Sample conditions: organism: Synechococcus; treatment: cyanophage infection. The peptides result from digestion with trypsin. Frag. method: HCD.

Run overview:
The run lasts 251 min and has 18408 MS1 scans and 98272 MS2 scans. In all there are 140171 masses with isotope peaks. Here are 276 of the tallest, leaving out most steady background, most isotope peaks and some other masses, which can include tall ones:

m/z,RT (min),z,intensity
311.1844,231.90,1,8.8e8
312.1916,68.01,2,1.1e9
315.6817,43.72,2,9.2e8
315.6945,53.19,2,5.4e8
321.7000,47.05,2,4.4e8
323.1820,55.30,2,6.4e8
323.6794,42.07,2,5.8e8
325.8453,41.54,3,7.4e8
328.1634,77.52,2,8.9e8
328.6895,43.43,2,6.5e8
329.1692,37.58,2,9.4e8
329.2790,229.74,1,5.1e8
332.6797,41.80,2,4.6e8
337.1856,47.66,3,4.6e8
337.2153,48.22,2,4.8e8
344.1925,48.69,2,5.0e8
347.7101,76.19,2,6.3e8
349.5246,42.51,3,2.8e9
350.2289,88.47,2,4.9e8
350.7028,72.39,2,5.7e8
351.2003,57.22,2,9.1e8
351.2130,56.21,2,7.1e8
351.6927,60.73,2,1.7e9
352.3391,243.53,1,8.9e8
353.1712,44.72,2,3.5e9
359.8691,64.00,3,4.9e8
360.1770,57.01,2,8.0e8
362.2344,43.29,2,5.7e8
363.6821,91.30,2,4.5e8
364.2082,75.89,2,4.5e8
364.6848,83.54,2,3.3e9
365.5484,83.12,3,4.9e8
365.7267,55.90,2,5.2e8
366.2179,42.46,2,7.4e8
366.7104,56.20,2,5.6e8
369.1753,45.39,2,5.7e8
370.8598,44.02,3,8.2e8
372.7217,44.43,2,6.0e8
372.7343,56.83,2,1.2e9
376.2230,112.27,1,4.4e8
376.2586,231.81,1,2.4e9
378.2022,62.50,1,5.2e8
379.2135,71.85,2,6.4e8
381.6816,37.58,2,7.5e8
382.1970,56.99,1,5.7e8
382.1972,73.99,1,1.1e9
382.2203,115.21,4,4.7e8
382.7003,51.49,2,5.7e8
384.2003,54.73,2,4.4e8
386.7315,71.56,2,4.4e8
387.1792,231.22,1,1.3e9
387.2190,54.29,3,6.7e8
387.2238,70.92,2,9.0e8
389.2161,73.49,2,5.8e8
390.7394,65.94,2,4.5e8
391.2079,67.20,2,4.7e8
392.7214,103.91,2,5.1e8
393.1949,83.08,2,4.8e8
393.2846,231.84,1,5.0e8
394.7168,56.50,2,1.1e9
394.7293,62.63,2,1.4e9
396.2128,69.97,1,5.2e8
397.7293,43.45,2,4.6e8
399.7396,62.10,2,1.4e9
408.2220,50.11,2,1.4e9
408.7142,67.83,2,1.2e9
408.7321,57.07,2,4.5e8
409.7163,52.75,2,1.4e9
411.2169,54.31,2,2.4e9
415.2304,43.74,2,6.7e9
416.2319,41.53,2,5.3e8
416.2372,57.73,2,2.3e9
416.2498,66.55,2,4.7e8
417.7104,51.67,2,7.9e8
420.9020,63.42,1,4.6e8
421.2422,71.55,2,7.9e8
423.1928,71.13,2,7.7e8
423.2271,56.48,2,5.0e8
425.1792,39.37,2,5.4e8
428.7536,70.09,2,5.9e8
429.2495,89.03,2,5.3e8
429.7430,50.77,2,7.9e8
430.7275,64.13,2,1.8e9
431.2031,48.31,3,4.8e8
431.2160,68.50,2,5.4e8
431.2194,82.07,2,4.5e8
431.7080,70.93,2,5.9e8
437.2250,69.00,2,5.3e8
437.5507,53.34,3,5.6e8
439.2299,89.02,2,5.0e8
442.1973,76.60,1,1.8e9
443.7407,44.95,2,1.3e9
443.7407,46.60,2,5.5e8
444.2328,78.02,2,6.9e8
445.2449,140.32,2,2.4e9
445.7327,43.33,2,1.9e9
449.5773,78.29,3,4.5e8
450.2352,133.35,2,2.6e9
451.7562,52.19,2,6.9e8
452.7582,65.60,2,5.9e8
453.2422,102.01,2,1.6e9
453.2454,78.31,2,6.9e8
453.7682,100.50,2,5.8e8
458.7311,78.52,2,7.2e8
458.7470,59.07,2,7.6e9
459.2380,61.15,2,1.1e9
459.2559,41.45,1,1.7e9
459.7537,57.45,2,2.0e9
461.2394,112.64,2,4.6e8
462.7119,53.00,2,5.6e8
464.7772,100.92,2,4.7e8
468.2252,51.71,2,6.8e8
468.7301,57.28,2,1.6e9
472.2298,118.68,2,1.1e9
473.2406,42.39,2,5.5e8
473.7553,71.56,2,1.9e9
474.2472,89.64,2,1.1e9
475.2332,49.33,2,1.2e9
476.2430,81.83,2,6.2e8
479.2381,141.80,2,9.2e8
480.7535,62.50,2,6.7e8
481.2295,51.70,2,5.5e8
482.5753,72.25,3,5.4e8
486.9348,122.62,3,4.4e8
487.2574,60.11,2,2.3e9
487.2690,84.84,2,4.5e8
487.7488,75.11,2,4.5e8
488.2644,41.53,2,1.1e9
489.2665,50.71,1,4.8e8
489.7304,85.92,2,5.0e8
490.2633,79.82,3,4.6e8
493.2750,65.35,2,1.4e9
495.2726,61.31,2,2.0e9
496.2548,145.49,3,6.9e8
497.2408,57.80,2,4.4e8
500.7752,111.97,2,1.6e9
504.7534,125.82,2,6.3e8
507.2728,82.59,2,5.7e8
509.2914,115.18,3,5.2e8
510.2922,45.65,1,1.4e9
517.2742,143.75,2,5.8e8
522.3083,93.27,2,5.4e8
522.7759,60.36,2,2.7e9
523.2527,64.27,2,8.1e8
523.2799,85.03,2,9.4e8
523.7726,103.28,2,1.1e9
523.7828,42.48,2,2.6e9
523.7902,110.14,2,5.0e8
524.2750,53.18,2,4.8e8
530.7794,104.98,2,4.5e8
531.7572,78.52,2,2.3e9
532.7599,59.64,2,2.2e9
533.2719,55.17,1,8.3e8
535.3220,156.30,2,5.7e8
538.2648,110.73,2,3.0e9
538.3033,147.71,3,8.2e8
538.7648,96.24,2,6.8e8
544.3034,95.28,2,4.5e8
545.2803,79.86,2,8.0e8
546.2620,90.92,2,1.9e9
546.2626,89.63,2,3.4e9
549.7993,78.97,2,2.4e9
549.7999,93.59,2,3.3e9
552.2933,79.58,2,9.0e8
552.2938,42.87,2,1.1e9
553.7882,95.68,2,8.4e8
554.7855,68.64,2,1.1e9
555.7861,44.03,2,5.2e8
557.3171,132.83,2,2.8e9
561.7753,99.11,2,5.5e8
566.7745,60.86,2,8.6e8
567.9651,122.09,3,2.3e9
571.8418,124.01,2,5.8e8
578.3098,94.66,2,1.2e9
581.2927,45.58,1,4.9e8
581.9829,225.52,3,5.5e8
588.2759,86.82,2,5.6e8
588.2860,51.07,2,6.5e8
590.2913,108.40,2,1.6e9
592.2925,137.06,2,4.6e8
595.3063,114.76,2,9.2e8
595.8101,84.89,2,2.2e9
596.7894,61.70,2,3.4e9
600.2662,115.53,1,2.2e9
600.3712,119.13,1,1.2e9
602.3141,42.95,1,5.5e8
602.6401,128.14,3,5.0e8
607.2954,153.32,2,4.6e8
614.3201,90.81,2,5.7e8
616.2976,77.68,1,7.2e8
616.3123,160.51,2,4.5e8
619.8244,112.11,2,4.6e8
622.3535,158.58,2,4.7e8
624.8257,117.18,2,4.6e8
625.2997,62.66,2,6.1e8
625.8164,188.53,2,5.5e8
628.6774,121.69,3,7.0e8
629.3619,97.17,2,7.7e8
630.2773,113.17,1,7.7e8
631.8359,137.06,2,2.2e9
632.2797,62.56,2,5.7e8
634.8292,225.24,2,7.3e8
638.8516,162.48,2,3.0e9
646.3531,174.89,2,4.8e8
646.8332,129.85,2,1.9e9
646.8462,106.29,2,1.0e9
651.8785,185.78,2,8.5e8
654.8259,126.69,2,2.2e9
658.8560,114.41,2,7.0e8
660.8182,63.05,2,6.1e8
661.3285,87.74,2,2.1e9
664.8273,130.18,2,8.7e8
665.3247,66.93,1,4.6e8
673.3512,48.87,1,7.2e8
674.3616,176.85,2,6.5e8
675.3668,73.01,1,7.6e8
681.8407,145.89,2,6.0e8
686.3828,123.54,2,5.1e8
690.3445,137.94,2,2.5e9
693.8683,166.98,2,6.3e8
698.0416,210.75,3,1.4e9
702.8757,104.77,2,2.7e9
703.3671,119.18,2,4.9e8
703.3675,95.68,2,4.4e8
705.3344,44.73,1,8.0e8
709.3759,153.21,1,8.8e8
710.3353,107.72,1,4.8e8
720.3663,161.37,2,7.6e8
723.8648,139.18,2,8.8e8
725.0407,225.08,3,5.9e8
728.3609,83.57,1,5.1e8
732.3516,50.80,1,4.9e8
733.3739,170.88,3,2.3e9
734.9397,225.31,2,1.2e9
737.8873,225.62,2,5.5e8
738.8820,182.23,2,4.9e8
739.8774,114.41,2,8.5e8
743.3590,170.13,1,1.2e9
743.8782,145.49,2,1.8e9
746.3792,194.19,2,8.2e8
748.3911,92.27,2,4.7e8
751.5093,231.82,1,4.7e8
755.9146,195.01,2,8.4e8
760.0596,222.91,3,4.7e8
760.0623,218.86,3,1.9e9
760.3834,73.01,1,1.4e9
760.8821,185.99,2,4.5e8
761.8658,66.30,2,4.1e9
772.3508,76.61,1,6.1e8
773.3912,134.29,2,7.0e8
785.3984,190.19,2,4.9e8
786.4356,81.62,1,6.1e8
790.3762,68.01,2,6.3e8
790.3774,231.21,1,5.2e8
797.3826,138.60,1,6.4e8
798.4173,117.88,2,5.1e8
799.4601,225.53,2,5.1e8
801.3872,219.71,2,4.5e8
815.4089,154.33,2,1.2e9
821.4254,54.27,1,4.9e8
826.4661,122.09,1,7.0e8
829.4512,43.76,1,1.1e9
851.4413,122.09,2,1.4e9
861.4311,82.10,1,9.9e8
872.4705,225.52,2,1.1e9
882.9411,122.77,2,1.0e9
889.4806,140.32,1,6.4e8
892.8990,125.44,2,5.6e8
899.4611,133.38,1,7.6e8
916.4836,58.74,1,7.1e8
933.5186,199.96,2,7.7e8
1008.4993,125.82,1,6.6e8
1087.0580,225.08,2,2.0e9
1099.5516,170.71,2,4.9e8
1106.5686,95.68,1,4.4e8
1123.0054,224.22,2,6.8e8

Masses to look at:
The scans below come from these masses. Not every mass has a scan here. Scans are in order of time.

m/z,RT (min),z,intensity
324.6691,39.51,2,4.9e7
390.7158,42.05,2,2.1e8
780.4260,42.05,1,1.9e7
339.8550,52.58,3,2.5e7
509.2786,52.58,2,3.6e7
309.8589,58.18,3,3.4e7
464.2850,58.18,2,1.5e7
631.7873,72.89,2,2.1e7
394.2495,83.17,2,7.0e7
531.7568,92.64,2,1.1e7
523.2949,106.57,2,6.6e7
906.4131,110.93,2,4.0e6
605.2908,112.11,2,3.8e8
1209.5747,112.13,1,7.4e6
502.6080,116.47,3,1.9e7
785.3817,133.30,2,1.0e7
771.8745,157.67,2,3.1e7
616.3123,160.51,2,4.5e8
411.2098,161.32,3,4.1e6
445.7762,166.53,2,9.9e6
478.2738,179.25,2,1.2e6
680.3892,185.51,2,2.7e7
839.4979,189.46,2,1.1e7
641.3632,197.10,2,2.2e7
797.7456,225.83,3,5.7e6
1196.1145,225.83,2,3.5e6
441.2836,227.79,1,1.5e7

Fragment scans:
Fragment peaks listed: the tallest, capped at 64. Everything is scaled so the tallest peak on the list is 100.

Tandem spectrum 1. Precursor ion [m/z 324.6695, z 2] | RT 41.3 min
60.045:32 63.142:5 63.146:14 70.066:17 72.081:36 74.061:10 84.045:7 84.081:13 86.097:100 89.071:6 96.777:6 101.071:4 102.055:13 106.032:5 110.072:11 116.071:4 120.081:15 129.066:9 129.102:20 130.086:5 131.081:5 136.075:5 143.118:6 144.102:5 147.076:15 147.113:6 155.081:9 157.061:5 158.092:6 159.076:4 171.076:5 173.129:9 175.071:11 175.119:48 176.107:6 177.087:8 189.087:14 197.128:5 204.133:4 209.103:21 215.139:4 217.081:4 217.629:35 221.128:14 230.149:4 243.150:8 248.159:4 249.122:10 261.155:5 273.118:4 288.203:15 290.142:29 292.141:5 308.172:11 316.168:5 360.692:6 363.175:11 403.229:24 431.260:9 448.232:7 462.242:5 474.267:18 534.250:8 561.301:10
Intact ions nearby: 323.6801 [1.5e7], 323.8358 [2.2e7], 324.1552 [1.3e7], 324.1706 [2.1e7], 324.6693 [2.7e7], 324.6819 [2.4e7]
Best match: SSAAANK
Posterior probability: 0.80
Also possible: something unlisted (prob. 0.20)
Peak labels: 60.045 a1+ | 84.081 imm. K-NH3 | 129.102 y1-H2O+ | 130.086 y1-NH3+ | 147.076 a2+ | 147.113 y1+ | 157.061 b2-H2O+ | 175.071 b2+ | 261.155 y2+ | 403.229 y4+ | 474.267 y5+ | 561.301 y6+

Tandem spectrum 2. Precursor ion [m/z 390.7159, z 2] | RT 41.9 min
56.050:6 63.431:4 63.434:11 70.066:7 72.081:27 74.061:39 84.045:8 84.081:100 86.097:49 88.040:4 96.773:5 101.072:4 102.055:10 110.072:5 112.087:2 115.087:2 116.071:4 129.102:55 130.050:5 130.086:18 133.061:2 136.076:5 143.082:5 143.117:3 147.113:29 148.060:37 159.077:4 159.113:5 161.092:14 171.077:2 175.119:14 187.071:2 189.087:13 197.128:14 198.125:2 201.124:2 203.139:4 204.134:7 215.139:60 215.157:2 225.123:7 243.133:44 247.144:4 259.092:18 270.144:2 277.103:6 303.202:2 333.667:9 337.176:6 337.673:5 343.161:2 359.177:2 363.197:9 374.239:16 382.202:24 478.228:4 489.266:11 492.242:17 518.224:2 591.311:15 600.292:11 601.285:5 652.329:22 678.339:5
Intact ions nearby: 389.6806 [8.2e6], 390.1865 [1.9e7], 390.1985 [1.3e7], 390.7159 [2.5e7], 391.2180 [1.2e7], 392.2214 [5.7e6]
Best match: KYDAGVK
Posterior probability: 0.98
Also possible: none close
Peak labels: 72.081 imm. V | 84.081 imm. K-NH3 | 88.040 imm. D | 129.102 y1-H2O+ | 130.086 y1-NH3+ | 136.076 imm. Y | 147.113 y1+ | 303.202 y3+ | 374.239 y4+ | 382.202 p-NH3++ | 478.228 b4+ | 489.266 y5+ | 518.224 b5-NH3+ | 652.329 y6+

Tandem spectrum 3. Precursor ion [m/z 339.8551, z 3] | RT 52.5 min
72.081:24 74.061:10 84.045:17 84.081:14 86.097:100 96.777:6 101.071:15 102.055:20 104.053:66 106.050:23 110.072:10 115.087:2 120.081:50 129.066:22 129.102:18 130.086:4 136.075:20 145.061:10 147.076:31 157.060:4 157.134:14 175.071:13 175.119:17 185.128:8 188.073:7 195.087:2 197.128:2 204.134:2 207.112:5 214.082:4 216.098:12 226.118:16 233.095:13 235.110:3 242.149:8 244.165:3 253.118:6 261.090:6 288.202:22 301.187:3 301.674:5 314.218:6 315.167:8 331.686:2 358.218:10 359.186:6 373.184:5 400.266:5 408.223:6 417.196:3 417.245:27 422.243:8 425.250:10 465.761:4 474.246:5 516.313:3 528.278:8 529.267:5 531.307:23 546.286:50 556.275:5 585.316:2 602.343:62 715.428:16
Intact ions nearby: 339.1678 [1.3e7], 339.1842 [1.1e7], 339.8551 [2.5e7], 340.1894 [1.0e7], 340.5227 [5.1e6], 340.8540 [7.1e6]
Best match: SSGAIAMRPK
Posterior probability: 0.99
Also possible: none close
Peak labels: 74.061 y1++ | 84.081 imm. K-NH3 | 86.097 imm. L/I | 101.071 int GA-CO | 104.053 imm. M | 129.066 int GA | 129.102 y1-H2O+ | 130.086 y1-NH3+ | 145.061 int SG | 147.076 a2+ | 157.060 b2-H2O+ | 157.134 int AI-CO | 175.071 b2+ | 185.128 int AI | 214.082 b3-H2O+ | 216.098 int SGA | 242.149 int GAI | 244.165 y2+ | 301.674 y5++ | 358.218 y6++ | 359.186 int AMR | 400.266 y3+ | 422.243 y8++ | 465.761 y9++ | 531.307 y4+ | 585.316 y5-NH3+ | 602.343 y5+ | 715.428 y6+

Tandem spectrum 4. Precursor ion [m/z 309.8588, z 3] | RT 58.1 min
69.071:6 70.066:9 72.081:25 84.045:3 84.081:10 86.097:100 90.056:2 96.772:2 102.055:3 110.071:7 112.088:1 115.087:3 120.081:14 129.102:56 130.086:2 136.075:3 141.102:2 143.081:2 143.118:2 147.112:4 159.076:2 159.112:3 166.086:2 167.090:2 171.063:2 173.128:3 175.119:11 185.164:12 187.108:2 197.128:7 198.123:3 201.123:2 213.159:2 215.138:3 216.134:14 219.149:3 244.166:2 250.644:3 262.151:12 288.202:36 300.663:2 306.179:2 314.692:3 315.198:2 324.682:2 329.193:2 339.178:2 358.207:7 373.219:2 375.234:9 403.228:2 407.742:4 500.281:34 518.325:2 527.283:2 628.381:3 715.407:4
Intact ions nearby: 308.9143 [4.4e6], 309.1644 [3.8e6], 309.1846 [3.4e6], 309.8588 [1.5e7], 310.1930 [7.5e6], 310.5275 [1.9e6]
Best match: IVSKPDLR
Posterior probability: 0.99
Also possible: none close
Peak labels: 70.066 imm. P | 72.081 imm. V | 84.081 imm. K-NH3 | 86.097 imm. L/I | 112.088 imm. R-NH3 | 159.112 int VS-CO | 175.119 y1+ | 185.164 a2+ | 187.108 int VS | 198.123 int SK-H2O | 213.159 b2+ | 216.134 int SK | 250.644 y4++ | 288.202 y2+ | 306.179 y5-NH3++ | 314.692 y5++ | 358.207 y6++ | 403.228 y3+ | 407.742 y7++ | 500.281 y4+ | 628.381 y5+ | 715.407 y6+

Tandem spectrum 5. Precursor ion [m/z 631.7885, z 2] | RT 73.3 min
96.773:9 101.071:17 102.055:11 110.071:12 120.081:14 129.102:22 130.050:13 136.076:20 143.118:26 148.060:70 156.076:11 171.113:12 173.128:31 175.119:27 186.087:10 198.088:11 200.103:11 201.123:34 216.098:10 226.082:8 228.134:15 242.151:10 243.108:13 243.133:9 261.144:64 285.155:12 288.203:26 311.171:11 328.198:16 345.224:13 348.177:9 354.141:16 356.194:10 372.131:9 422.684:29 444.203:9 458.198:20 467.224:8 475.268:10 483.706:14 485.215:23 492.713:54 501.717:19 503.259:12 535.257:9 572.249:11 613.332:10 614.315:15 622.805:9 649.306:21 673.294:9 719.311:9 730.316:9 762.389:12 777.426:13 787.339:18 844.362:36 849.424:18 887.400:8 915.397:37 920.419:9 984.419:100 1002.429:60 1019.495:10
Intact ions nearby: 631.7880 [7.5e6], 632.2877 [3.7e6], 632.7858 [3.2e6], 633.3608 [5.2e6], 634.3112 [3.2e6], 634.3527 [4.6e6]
Best match: M(ox)SHISTGGGASLE
Posterior probability: 0.95
Also possible: none close
Peak labels: 102.055 imm. E | 110.071 imm. H | 130.050 y1-H2O+ | 148.060 y1+ | 173.128 int IS-CO | 186.087 int GGA | 198.088 int TGG-H2O | 201.123 int IS | 216.098 int TGG | 243.108 int GGGA | 243.133 y2-H2O+ | 261.144 y2+ | 348.177 y3+ | 372.131 b3+ | 422.684 b9++ | 458.198 b10++ | 485.215 b4+ | 492.713 b11-H2O++ | 501.717 b11++ | 572.249 b5+ | 673.294 b6+ | 730.316 b7+ | 787.339 b8+ | 844.362 b9+ | 887.400 a10+ | 915.397 b10+ | 984.419 b11-H2O+ | 1002.429 b11+

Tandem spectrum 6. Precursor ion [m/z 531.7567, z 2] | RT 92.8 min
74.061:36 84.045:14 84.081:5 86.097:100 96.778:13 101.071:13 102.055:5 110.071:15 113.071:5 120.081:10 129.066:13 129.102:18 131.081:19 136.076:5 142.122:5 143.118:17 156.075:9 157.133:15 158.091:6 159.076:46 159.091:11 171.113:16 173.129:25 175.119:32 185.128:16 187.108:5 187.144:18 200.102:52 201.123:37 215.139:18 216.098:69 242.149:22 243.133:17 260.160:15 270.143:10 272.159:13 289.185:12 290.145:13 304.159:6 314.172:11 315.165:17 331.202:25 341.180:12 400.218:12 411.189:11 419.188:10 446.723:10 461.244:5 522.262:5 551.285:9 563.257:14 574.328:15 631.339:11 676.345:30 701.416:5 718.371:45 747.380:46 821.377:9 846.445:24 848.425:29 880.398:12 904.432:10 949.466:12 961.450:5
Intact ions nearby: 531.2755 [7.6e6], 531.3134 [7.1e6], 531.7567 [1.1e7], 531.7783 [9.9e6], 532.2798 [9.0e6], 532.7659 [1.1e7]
Best match: TGDASILDDR
Posterior probability: 0.99
Also possible: none close
Peak labels: 74.061 a1+ | 86.097 imm. L/I | 131.081 a2+ | 158.091 y1-NH3+ | 159.076 b2+ | 175.119 y1+ | 272.159 int ASI | 290.145 y2+ | 631.339 y5+ | 718.371 y6+ | 904.432 y8+ | 961.450 y9+

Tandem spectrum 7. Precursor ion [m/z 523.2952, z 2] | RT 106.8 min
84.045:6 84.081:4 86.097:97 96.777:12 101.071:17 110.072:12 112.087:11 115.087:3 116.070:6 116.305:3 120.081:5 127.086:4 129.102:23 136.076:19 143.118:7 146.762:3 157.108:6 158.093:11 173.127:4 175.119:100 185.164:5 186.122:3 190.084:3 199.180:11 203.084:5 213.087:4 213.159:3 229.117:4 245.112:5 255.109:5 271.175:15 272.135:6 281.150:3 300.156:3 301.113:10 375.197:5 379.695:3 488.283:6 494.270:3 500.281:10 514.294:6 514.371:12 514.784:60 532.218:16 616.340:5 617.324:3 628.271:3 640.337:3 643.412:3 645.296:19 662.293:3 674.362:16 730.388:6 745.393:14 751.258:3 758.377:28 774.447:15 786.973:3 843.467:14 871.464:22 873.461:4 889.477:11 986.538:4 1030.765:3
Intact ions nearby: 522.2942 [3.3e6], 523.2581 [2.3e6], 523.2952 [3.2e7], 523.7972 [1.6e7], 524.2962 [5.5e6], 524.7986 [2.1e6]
Best match: RDMEIILR
Posterior probability: 0.99
Also possible: none close
Peak labels: 84.045 imm. E-H2O | 86.097 imm. L/I | 112.087 imm. R-NH3 | 157.108 y1-H2O+ | 158.093 y1-NH3+ | 175.119 y1+ | 255.109 b2-NH3+ | 271.175 y2-NH3+ | 272.135 b2+ | 379.695 b6++ | 514.294 p-H2O++ | 514.371 y4+ | 514.784 p-NH3++ | 532.218 b4+ | 628.271 b5-NH3+ | 643.412 y5+ | 645.296 b5+ | 730.388 a6+ | 758.377 b6+ | 774.447 y6+ | 843.467 a7+ | 871.464 b7+ | 889.477 y7+

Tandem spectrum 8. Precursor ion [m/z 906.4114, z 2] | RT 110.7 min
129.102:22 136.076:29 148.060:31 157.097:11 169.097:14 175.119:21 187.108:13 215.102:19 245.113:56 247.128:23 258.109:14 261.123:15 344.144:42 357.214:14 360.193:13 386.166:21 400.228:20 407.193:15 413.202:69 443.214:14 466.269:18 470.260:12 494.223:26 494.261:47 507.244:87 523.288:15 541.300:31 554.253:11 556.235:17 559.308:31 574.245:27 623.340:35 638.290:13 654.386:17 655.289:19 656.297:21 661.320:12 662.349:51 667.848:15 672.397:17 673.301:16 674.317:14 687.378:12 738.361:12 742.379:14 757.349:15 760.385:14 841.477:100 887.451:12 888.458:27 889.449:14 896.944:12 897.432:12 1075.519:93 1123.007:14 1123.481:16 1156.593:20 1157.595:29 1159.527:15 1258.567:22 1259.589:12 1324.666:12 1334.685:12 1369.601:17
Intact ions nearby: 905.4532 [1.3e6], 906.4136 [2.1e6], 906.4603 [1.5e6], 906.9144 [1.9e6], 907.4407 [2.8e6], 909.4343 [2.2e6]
Best match: VDEVNEESKEVSYGVE
Posterior probability: 0.99
Also possible: none close
Peak labels: 136.076 imm. Y | 148.060 y1+ | 187.108 a2+ | 215.102 b2+ | 247.128 y2+ | 344.144 b3+ | 443.214 b4+ | 554.253 y5+ | 673.301 b12++ | 1159.527 b10+ | 1258.567 b11+ | 1369.601 y12+

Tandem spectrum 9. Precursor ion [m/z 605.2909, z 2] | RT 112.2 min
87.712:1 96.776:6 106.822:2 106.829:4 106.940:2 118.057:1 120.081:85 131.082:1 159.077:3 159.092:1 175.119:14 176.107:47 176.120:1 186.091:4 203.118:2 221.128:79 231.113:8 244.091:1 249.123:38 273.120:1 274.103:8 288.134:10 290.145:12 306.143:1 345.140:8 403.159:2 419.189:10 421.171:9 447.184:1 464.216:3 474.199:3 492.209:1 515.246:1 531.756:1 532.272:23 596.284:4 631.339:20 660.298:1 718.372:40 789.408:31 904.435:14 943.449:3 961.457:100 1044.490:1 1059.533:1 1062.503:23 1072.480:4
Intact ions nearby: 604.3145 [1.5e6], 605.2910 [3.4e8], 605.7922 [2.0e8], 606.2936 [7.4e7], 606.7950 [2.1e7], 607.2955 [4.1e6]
Against scan 6, the neutral mass is about 147.07 Da heavier. Recurring here: scan 6's y1+, y2+, y5+, y6+, y8+ and y9+. Moved by the same mass: scan 6's b2+ to 306.143 (b3+ here).
Best match: FTGDASILDDR
Posterior probability: 0.99
Also possible: none close
Peak labels: 120.081 imm. F | 131.082 int TG-CO | 159.077 int TG | 175.119 y1+ | 176.120 y1+ M+1 | 221.128 a2+ | 231.113 b2-H2O+ | 244.091 int GDA | 249.123 b2+ | 273.120 y2-NH3+ | 274.103 int TGD | 288.134 b3-H2O+ | 290.145 y2+ | 306.143 b3+ | 345.140 int TGDA | 403.159 b4-H2O+ | 421.171 b4+ | 464.216 a5+ | 474.199 b5-H2O+ | 492.209 b5+ | 531.756 y10++ | 596.284 p-H2O++ | 631.339 y5+ | 718.372 y6+ | 789.408 y7+ | 904.435 y8+ | 943.449 y9-H2O+ | 961.457 y9+ | 1044.490 y10-H2O+ | 1062.503 y10+

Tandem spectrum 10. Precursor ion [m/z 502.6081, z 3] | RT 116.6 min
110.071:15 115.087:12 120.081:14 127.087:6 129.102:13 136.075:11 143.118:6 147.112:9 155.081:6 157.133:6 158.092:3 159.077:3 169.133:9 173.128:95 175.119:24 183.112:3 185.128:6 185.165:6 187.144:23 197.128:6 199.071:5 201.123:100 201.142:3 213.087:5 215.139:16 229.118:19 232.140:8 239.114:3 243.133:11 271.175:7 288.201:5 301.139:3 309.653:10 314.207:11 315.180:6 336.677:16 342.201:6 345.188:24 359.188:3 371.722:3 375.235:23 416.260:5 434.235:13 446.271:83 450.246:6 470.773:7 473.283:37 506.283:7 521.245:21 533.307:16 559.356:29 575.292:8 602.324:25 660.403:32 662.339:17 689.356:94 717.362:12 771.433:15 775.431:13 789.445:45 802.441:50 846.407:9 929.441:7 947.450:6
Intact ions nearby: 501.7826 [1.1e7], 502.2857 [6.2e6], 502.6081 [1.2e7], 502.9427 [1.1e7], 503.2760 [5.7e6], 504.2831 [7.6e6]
Best match: GPTHQPVETLASLR
Posterior probability: 0.65
Also possible: GPTHQPVETIASLR (prob. 0.30)
Peak labels for the leading candidate: 110.071 imm. H | 127.087 a2+ | 155.081 b2+ | 158.092 y1-NH3+ | 175.119 y1+ | 271.175 y2-NH3+ | 288.201 y2+ | 301.139 b6-NH3++ | 309.653 b6++ | 359.188 b7++ | 375.235 y3+ | 446.271 y4+ | 521.245 b5+ | 559.356 y5+ | 660.403 y6+ | 717.362 b7+ | 771.433 y7-H2O+ | 789.445 y7+ | 846.407 b8+ | 929.441 b9-H2O+ | 947.450 b9+

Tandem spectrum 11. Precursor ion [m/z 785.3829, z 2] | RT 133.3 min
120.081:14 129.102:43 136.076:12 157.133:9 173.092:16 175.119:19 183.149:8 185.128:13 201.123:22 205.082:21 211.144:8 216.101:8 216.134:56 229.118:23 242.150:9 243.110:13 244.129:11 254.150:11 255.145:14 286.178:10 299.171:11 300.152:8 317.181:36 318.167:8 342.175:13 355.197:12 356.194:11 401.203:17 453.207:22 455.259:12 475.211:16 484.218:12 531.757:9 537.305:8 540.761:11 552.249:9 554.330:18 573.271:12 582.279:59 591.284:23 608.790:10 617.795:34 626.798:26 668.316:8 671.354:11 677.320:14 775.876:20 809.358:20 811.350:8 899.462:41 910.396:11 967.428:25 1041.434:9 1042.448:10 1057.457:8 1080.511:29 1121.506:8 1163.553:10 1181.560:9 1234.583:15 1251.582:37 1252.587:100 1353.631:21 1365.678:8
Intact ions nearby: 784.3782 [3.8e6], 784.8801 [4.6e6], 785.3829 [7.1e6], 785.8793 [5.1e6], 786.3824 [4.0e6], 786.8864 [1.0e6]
Best match: SVHEPMQTGITAIDA
Posterior probability: 0.99
Also possible: none close
Peak labels: 157.133 int AI-CO | 173.092 int TA | 185.128 int AI | 201.123 int ID-CO | 205.082 y2+ | 229.118 int ID | 286.178 int ITA | 300.152 y3-H2O+ | 318.167 y3+ | 401.203 int TAID | 453.207 b4+ | 475.211 b9-H2O++ | 484.218 b9++ | 531.757 b10-H2O++ | 540.761 b10++ | 582.279 b11-H2O++ | 591.284 b11++ | 617.795 b12-H2O++ | 626.798 b12++ | 809.358 b7+ | 967.428 b9+ | 1080.511 b10+ | 1163.553 b11-H2O+ | 1181.560 b11+ | 1234.583 b12-H2O+ | 1252.587 b12+ | 1365.678 b13+

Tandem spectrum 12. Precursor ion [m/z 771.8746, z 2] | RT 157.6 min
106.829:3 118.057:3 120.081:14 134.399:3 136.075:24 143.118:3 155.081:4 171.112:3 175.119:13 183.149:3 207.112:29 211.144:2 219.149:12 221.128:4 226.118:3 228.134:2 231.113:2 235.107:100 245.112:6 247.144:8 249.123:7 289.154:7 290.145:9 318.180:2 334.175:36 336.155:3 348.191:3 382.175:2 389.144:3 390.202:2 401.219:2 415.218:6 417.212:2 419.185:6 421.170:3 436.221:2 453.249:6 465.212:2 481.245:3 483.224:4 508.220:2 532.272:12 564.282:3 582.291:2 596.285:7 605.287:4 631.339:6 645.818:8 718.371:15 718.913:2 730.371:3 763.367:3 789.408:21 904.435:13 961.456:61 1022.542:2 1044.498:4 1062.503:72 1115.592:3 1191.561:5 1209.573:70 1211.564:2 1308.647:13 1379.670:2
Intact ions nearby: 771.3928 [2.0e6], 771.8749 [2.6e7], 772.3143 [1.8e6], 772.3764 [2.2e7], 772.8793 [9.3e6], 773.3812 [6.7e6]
Compared with scan 9, this peptide measures about 333.17 Da heavier. Recurring here: scan 9's y1+, y2+, y5+, y6+, y7+, y8+, y9+ and y10+. Shifted by that mass: scan 9's b2+ to 582.291 (b5+ here).
Best match: YAVFTGDASILDDR
Posterior probability: 0.99
Also possible: none close
Peak labels: 120.081 imm. F | 136.075 imm. Y | 143.118 int AV-CO | 171.112 int AV | 175.119 y1+ | 207.112 a2+ | 219.149 int VF-CO | 221.128 int FT-CO | 231.113 int FT-H2O | 235.107 b2+ | 247.144 int VF | 249.123 int FT | 290.145 y2+ | 318.180 int AVF | 334.175 b3+ | 348.191 int VFT | 421.170 int FTGD | 453.249 a4+ | 481.245 b4+ | 564.282 b5-H2O+ | 582.291 b5+ | 596.285 y11-H2O++ | 605.287 y11++ | 631.339 y5+ | 645.818 y12-H2O++ | 718.371 y6+ | 763.367 p-NH3++ | 789.408 y7+ | 904.435 y8+ | 961.456 y9+ | 1044.498 y10-H2O+ | 1062.503 y10+ | 1191.561 y11-H2O+ | 1209.573 y11+ | 1308.647 y12+ | 1379.670 y13+

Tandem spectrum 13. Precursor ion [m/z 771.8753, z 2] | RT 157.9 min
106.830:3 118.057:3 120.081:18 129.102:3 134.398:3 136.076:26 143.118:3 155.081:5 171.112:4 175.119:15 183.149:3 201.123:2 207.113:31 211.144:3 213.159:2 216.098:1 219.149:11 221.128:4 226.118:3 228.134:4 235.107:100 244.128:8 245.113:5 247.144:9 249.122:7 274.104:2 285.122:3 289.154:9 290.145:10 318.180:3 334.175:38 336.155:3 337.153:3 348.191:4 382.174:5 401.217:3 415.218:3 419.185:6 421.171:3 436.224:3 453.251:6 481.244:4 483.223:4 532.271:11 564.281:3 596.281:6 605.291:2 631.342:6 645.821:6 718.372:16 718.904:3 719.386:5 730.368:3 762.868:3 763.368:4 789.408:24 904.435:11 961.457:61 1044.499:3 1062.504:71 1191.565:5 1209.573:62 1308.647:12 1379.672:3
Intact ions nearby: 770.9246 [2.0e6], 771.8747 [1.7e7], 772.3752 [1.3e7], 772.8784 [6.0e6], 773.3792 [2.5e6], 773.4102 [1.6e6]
Same precursor as scan 12 and at about the same time. Shared peaks include scan 12's y7+, y8+, y9+, y10+, y11+, y11++, y12+ and y13+.
Best match: YAVFTGDASILDDR
Posterior probability: 0.99
Also possible: none close
Peak labels: 120.081 imm. F | 136.076 imm. Y | 143.118 int AV-CO | 171.112 int AV | 175.119 y1+ | 201.123 int SI | 207.113 a2+ | 219.149 int VF-CO | 221.128 int FT-CO | 235.107 b2+ | 247.144 int VF | 249.122 int FT | 274.104 int TGD | 290.145 y2+ | 318.180 int AVF | 334.175 b3+ | 348.191 int VFT | 421.171 int FTGD | 453.251 a4+ | 481.244 b4+ | 564.281 b5-H2O+ | 596.281 y11-H2O++ | 605.291 y11++ | 631.342 y5+ | 645.821 y12-H2O++ | 718.372 y6+ | 762.868 p-H2O++ | 763.368 p-NH3++ | 789.408 y7+ | 904.435 y8+ | 961.457 y9+ | 1044.499 y10-H2O+ | 1062.504 y10+ | 1191.565 y11-H2O+ | 1209.573 y11+ | 1308.647 y12+ | 1379.672 y13+

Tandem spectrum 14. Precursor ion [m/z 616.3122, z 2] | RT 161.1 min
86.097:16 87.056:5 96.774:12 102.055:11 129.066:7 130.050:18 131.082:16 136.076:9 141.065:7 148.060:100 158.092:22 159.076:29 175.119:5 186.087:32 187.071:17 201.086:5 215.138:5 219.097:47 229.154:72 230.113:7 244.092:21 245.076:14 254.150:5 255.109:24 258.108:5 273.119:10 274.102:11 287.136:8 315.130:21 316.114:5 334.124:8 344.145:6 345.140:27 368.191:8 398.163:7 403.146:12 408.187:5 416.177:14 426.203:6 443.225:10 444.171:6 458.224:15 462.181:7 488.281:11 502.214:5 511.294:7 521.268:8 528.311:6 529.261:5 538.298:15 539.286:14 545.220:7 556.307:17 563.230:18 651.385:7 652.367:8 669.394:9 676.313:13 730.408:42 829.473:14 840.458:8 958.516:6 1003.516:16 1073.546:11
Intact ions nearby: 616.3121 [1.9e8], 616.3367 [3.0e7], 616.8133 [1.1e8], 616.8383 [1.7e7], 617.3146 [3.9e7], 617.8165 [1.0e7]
Best match: SADEVIEALER
Posterior probability: 0.99
Also possible: none close
Peak labels: 86.097 imm. L/I | 102.055 imm. E | 131.082 a2+ | 141.065 b2-H2O+ | 158.092 y1-NH3+ | 159.076 b2+ | 175.119 y1+ | 274.102 b3+ | 287.136 y2-NH3+ | 316.114 int ADE | 344.145 int DEV | 403.146 b4+ | 488.281 y4+ | 502.214 b5+ | 730.408 y6+ | 829.473 y7+ | 958.516 y8+ | 1073.546 y9+

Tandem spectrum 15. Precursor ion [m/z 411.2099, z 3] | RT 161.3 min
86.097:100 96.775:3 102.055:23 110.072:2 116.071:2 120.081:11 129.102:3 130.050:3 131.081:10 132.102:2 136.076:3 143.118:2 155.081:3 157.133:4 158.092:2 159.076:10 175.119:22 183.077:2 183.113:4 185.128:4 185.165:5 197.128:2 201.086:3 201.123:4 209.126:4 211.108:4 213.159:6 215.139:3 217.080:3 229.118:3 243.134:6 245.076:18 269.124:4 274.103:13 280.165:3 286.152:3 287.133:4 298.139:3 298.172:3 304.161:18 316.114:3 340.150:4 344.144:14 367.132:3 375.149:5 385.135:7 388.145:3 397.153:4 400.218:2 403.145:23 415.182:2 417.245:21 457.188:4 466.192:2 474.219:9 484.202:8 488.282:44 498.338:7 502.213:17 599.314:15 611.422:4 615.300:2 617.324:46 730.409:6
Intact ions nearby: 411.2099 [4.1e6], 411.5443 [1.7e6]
The same neutral mass as scan 14, at another charge and at about the same time. Recurring here: that scan's b2+, b3+, b4+, b5+, y1+, y4+ and y6+.
Best match: SADEVIEALER
Posterior probability: 0.99
Also possible: none close
Peak labels: 86.097 imm. L/I | 102.055 imm. E | 131.081 a2+ | 157.133 int AL-CO | 158.092 y1-NH3+ | 159.076 b2+ | 175.119 y1+ | 183.077 int EA-H2O | 185.128 int AL | 185.165 int VI-CO | 201.086 int EA | 201.123 int EV-CO | 209.126 y3++ | 211.108 int EV-H2O | 213.159 int VI | 215.139 int IE-CO | 217.080 int DE-CO | 229.118 int EV | 243.134 int IE | 245.076 int DE | 274.103 b3+ | 286.152 y2-H2O+ | 287.133 y2-NH3+ | 304.161 y2+ | 316.114 int ADE | 344.144 int DEV | 375.149 a4+ | 385.135 b4-H2O+ | 400.218 y3-NH3+ | 403.145 b4+ | 415.182 int ADEV | 417.245 y3+ | 474.219 a5+ | 484.202 b5-H2O+ | 488.282 y4+ | 502.213 b5+ | 599.314 y5-H2O+ | 615.300 b6+ | 617.324 y5+ | 730.409 y6+

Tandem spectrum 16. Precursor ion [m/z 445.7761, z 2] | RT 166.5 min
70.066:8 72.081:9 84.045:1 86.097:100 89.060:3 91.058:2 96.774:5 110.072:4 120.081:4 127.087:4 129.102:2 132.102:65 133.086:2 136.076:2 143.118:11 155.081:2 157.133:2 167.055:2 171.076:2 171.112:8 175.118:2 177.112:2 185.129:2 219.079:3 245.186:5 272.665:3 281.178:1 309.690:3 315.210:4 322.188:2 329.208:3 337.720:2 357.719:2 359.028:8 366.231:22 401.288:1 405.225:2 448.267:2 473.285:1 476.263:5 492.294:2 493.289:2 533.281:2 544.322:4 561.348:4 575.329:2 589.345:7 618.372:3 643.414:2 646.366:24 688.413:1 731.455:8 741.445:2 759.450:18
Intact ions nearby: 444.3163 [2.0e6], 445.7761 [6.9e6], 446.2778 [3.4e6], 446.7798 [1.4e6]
Best match: GPLHALGLL
Posterior probability: 0.98
Also possible: none close
Peak labels: 70.066 imm. P | 86.097 imm. L/I | 110.072 imm. H | 127.087 a2+ | 132.102 y1+ | 143.118 int LG-CO | 155.081 b2+ | 157.133 int AL-CO | 171.112 int LG | 185.129 int AL | 245.186 y2+ | 322.188 int LHA | 405.225 b4+ | 448.267 a5+ | 476.263 b5+ | 561.348 a6+ | 589.345 b6+ | 618.372 a7+ | 646.366 b7+ | 731.455 a8+ | 741.445 b8-H2O+ | 759.450 b8+

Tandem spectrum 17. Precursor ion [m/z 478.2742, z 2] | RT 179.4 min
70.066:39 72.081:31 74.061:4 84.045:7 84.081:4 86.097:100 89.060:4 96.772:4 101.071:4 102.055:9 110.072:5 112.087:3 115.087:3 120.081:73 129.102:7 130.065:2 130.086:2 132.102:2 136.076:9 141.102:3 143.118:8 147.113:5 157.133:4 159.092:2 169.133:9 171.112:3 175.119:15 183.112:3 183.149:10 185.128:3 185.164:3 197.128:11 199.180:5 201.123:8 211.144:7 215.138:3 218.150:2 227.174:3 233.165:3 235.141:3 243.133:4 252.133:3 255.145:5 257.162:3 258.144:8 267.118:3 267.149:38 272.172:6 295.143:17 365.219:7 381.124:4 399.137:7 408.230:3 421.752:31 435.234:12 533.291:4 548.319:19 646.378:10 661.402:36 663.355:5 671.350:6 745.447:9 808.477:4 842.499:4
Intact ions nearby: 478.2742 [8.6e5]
Best match: FFLLYPR
Posterior probability: 0.99
Also possible: none close
Peak labels: 70.066 imm. P | 86.097 imm. L/I | 112.087 imm. R-NH3 | 120.081 imm. F | 136.076 imm. Y | 175.119 y1+ | 199.180 int LL-CO | 227.174 int LL | 255.145 y2-NH3+ | 267.149 a2+ | 272.172 y2+ | 295.143 b2+ | 408.230 b3+ | 435.234 y3+ | 548.319 y4+ | 661.402 y5+ | 808.477 y6+

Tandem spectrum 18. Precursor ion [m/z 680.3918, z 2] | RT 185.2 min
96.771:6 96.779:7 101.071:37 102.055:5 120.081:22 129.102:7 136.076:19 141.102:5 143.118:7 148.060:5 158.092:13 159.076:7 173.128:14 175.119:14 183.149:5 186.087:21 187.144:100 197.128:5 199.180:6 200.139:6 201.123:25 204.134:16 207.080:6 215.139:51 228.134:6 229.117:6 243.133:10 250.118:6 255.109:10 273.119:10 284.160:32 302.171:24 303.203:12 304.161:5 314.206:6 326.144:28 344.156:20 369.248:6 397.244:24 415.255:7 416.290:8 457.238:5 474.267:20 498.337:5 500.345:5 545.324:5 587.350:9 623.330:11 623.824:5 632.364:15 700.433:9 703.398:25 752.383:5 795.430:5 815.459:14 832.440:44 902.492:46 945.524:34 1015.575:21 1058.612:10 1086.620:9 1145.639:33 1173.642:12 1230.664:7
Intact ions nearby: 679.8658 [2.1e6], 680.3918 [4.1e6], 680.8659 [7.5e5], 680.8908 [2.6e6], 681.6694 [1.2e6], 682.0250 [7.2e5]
Best match: none found

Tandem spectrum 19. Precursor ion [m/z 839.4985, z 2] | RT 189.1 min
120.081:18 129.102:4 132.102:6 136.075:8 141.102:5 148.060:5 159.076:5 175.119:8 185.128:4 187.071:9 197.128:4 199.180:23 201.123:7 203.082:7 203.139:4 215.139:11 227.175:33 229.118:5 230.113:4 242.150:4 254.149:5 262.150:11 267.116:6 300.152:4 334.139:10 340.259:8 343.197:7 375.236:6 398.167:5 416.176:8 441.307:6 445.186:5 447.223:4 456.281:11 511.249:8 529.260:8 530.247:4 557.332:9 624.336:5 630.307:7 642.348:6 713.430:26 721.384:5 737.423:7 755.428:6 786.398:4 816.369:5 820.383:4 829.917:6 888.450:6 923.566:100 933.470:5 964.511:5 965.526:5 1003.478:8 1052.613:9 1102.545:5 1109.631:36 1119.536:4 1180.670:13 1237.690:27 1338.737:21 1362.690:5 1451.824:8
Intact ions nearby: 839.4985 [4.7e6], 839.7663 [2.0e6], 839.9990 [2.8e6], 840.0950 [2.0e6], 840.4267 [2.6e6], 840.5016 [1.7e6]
Best match: LILTGAGEPLPQLISR
Posterior probability: 0.99
Also possible: none close
Peak labels: 159.076 int TG | 175.119 y1+ | 187.071 int GE | 197.128 int LT-H2O | 199.180 a2+ | 201.123 int IS | 215.139 int LT | 227.175 b2+ | 230.113 int TGA | 242.150 int QL | 262.150 y2+ | 340.259 b3+ | 343.197 int LTGA | 375.236 y3+ | 441.307 b4+ | 713.430 y6+ | 737.423 b8-H2O+ | 755.428 b8+ | 923.566 y8+ | 1052.613 y9+ | 1109.631 y10+ | 1180.670 y11+ | 1237.690 y12+ | 1338.737 y13+ | 1451.824 y14+

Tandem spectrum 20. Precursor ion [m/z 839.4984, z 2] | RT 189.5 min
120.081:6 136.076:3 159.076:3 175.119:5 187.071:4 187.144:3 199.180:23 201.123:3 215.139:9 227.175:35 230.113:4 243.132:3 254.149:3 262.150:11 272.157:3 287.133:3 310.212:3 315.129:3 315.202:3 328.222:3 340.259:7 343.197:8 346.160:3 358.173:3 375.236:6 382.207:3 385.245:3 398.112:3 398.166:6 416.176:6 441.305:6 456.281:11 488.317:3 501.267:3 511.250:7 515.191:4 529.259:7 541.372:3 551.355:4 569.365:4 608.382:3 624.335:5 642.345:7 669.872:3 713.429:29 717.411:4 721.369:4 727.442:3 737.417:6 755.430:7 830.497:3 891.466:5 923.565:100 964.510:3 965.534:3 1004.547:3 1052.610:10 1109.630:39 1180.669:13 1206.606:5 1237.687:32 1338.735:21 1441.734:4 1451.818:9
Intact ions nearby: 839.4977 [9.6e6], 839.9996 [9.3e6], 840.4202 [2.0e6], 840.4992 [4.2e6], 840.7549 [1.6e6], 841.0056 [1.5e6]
The same precursor as scan 19 and at about the same time. Recurring here: scan 19's y6+, y8+, y9+, y10+, y11+, y12+, y13+ and y14+.
Best match: LILTGAGEPLPQLISR
Posterior probability: 0.99
Also possible: none close
Peak labels: 159.076 int TG | 175.119 y1+ | 187.071 int GE | 187.144 int LT-CO | 199.180 a2+ | 201.123 int IS | 215.139 int LT | 227.175 b2+ | 230.113 int TGA | 262.150 y2+ | 287.133 int TGAG | 310.212 int ILT-H2O | 315.129 int GAGE | 328.222 int ILT | 340.259 b3+ | 343.197 int LTGA | 375.236 y3+ | 385.245 int ILTG | 441.305 b4+ | 488.317 y4+ | 541.372 a6+ | 551.355 b6-H2O+ | 569.365 b6+ | 608.382 b7-H2O+ | 669.872 y13++ | 713.429 y6+ | 717.411 y14-H2O++ | 737.417 b8-H2O+ | 755.430 b8+ | 830.497 p-H2O++ | 923.565 y8+ | 1052.610 y9+ | 1109.630 y10+ | 1180.669 y11+ | 1237.687 y12+ | 1338.735 y13+ | 1451.818 y14+

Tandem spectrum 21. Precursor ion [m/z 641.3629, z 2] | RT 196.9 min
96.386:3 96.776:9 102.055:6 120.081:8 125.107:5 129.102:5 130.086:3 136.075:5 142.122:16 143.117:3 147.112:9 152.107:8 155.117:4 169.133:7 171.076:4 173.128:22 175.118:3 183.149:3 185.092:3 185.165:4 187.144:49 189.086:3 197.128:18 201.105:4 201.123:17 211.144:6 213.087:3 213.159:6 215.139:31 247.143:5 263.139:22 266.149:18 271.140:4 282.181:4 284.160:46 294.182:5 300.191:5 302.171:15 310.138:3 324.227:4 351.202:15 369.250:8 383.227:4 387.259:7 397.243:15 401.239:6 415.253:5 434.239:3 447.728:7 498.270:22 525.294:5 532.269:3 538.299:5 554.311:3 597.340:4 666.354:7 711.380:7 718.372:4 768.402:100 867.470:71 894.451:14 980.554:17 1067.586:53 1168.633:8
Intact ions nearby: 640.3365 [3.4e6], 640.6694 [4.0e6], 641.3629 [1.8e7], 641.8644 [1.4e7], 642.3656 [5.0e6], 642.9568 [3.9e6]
Best match: LTSLVGNVFGFK
Posterior probability: 0.75
Also possible: LTSIVGNVFGFK (prob. 0.25)
Peak labels for the leading candidate: 120.081 imm. F | 129.102 y1-H2O+ | 130.086 y1-NH3+ | 147.112 y1+ | 171.076 int TS-H2O | 173.128 int SL-CO | 185.165 int LV-CO | 187.144 a2+ | 189.086 int TS | 197.128 b2-H2O+ | 201.123 int SL | 213.159 int LV | 215.139 b2+ | 247.143 int VF | 271.140 int VGN | 282.181 int SLV-H2O | 284.160 b3-H2O+ | 294.182 y2+ | 300.191 int SLV | 302.171 b3+ | 351.202 y3+ | 387.259 a4+ | 397.243 b4-H2O+ | 401.239 int TSLV | 415.253 b4+ | 434.239 y8++ | 498.270 y4+ | 525.294 y10-H2O++ | 597.340 y5+ | 711.380 y6+ | 768.402 y7+ | 867.470 y8+ | 980.554 y9+ | 1067.586 y10+ | 1168.633 y11+

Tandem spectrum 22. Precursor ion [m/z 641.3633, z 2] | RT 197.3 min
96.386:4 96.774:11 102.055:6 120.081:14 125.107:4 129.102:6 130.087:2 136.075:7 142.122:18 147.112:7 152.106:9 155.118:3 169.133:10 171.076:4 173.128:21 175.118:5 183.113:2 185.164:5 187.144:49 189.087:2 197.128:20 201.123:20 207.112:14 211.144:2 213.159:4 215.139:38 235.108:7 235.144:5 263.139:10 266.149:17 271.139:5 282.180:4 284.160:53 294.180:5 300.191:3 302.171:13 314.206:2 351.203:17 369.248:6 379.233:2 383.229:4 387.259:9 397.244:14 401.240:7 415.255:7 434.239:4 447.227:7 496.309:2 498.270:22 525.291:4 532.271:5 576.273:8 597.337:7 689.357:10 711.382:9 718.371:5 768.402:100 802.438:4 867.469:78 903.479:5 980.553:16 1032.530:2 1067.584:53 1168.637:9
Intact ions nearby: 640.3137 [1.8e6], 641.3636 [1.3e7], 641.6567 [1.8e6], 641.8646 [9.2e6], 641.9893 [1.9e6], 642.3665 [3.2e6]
Best match: LTSLVGNVFGFK
Posterior probability: 0.75
Also possible: LTSIVGNVFGFK (prob. 0.25)
Peak labels for the leading candidate: 120.081 imm. F | 129.102 y1-H2O+ | 130.087 y1-NH3+ | 147.112 y1+ | 171.076 int TS-H2O | 173.128 int SL-CO | 183.113 int SL-H2O | 185.164 int LV-CO | 187.144 a2+ | 189.087 int TS | 197.128 b2-H2O+ | 201.123 int SL | 213.159 int LV | 215.139 b2+ | 271.139 int VGN | 282.180 int SLV-H2O | 284.160 b3-H2O+ | 294.180 y2+ | 300.191 int SLV | 302.171 b3+ | 351.203 y3+ | 387.259 a4+ | 397.244 b4-H2O+ | 401.240 int TSLV | 415.255 b4+ | 434.239 y8++ | 496.309 b5-H2O+ | 498.270 y4+ | 525.291 y10-H2O++ | 597.337 y5+ | 711.382 y6+ | 768.402 y7+ | 867.469 y8+ | 980.553 y9+ | 1067.584 y10+ | 1168.637 y11+

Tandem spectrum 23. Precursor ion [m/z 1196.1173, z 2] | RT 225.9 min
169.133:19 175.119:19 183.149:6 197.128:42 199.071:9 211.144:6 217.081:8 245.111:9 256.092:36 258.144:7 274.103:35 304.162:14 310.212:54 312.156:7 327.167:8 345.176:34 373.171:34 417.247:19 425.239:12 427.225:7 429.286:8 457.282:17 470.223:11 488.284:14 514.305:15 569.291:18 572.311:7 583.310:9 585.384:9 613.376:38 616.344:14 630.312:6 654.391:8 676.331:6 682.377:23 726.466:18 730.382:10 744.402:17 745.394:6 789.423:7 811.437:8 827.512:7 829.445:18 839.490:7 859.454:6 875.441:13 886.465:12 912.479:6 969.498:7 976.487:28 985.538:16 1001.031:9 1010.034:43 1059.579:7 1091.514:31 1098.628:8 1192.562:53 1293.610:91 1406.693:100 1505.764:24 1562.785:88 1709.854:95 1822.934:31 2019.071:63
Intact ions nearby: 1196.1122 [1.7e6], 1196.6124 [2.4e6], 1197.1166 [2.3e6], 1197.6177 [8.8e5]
Best match: ESGVPVIFGVLTTDTMQQALER
Posterior probability: 0.99
Also possible: none close
Peak labels: 169.133 int VP-CO | 175.119 y1+ | 197.128 int VP | 199.071 b2-H2O+ | 217.081 b2+ | 256.092 b3-H2O+ | 274.103 b3+ | 304.162 y2+ | 310.212 int PVI | 345.176 a4+ | 373.171 b4+ | 417.247 y3+ | 457.282 int PVIF | 470.223 b5+ | 488.284 y4+ | 514.305 int PVIFG | 569.291 b6+ | 616.344 y5+ | 682.377 b7+ | 744.402 y6+ | 811.437 b8-H2O+ | 829.445 b8+ | 875.441 y7+ | 886.465 b9+ | 976.487 y8+ | 985.538 b10+ | 1001.031 y18-H2O++ | 1010.034 y18++ | 1091.514 y9+ | 1098.628 b11+ | 1192.562 y10+ | 1293.610 y11+ | 1406.693 y12+ | 1505.764 y13+ | 1562.785 y14+ | 1709.854 y15+ | 1822.934 y16+ | 2019.071 y18+

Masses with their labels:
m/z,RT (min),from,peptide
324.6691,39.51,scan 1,SSAAANK (uncertain)
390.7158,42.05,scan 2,KYDAGVK
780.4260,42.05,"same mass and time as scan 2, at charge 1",KYDAGVK
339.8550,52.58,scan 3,SSGAIAMRPK
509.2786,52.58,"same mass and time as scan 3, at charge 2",SSGAIAMRPK
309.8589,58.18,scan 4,IVSKPDLR
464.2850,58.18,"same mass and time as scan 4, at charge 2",IVSKPDLR
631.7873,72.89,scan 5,M(ox)SHISTGGGASLE
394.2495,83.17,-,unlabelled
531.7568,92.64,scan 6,TGDASILDDR
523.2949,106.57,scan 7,RDMEIILR
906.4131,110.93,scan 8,VDEVNEESKEVSYGVE
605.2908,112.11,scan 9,FTGDASILDDR
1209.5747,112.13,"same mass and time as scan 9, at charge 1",FTGDASILDDR
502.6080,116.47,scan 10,GPTHQPVETLASLR (I or L uncertain)
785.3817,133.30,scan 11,SVHEPMQTGITAIDA
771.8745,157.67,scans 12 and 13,YAVFTGDASILDDR
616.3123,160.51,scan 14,SADEVIEALER
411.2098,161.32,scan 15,SADEVIEALER
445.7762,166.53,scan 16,GPLHALGLL
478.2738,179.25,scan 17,FFLLYPR
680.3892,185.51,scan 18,unlabelled
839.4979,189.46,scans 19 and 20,LILTGAGEPLPQLISR
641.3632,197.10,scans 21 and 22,LTSLVGNVFGFK (I or L uncertain)
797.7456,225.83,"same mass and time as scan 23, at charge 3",ESGVPVIFGVLTTDTMQQALER
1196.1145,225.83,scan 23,ESGVPVIFGVLTTDTMQQALER
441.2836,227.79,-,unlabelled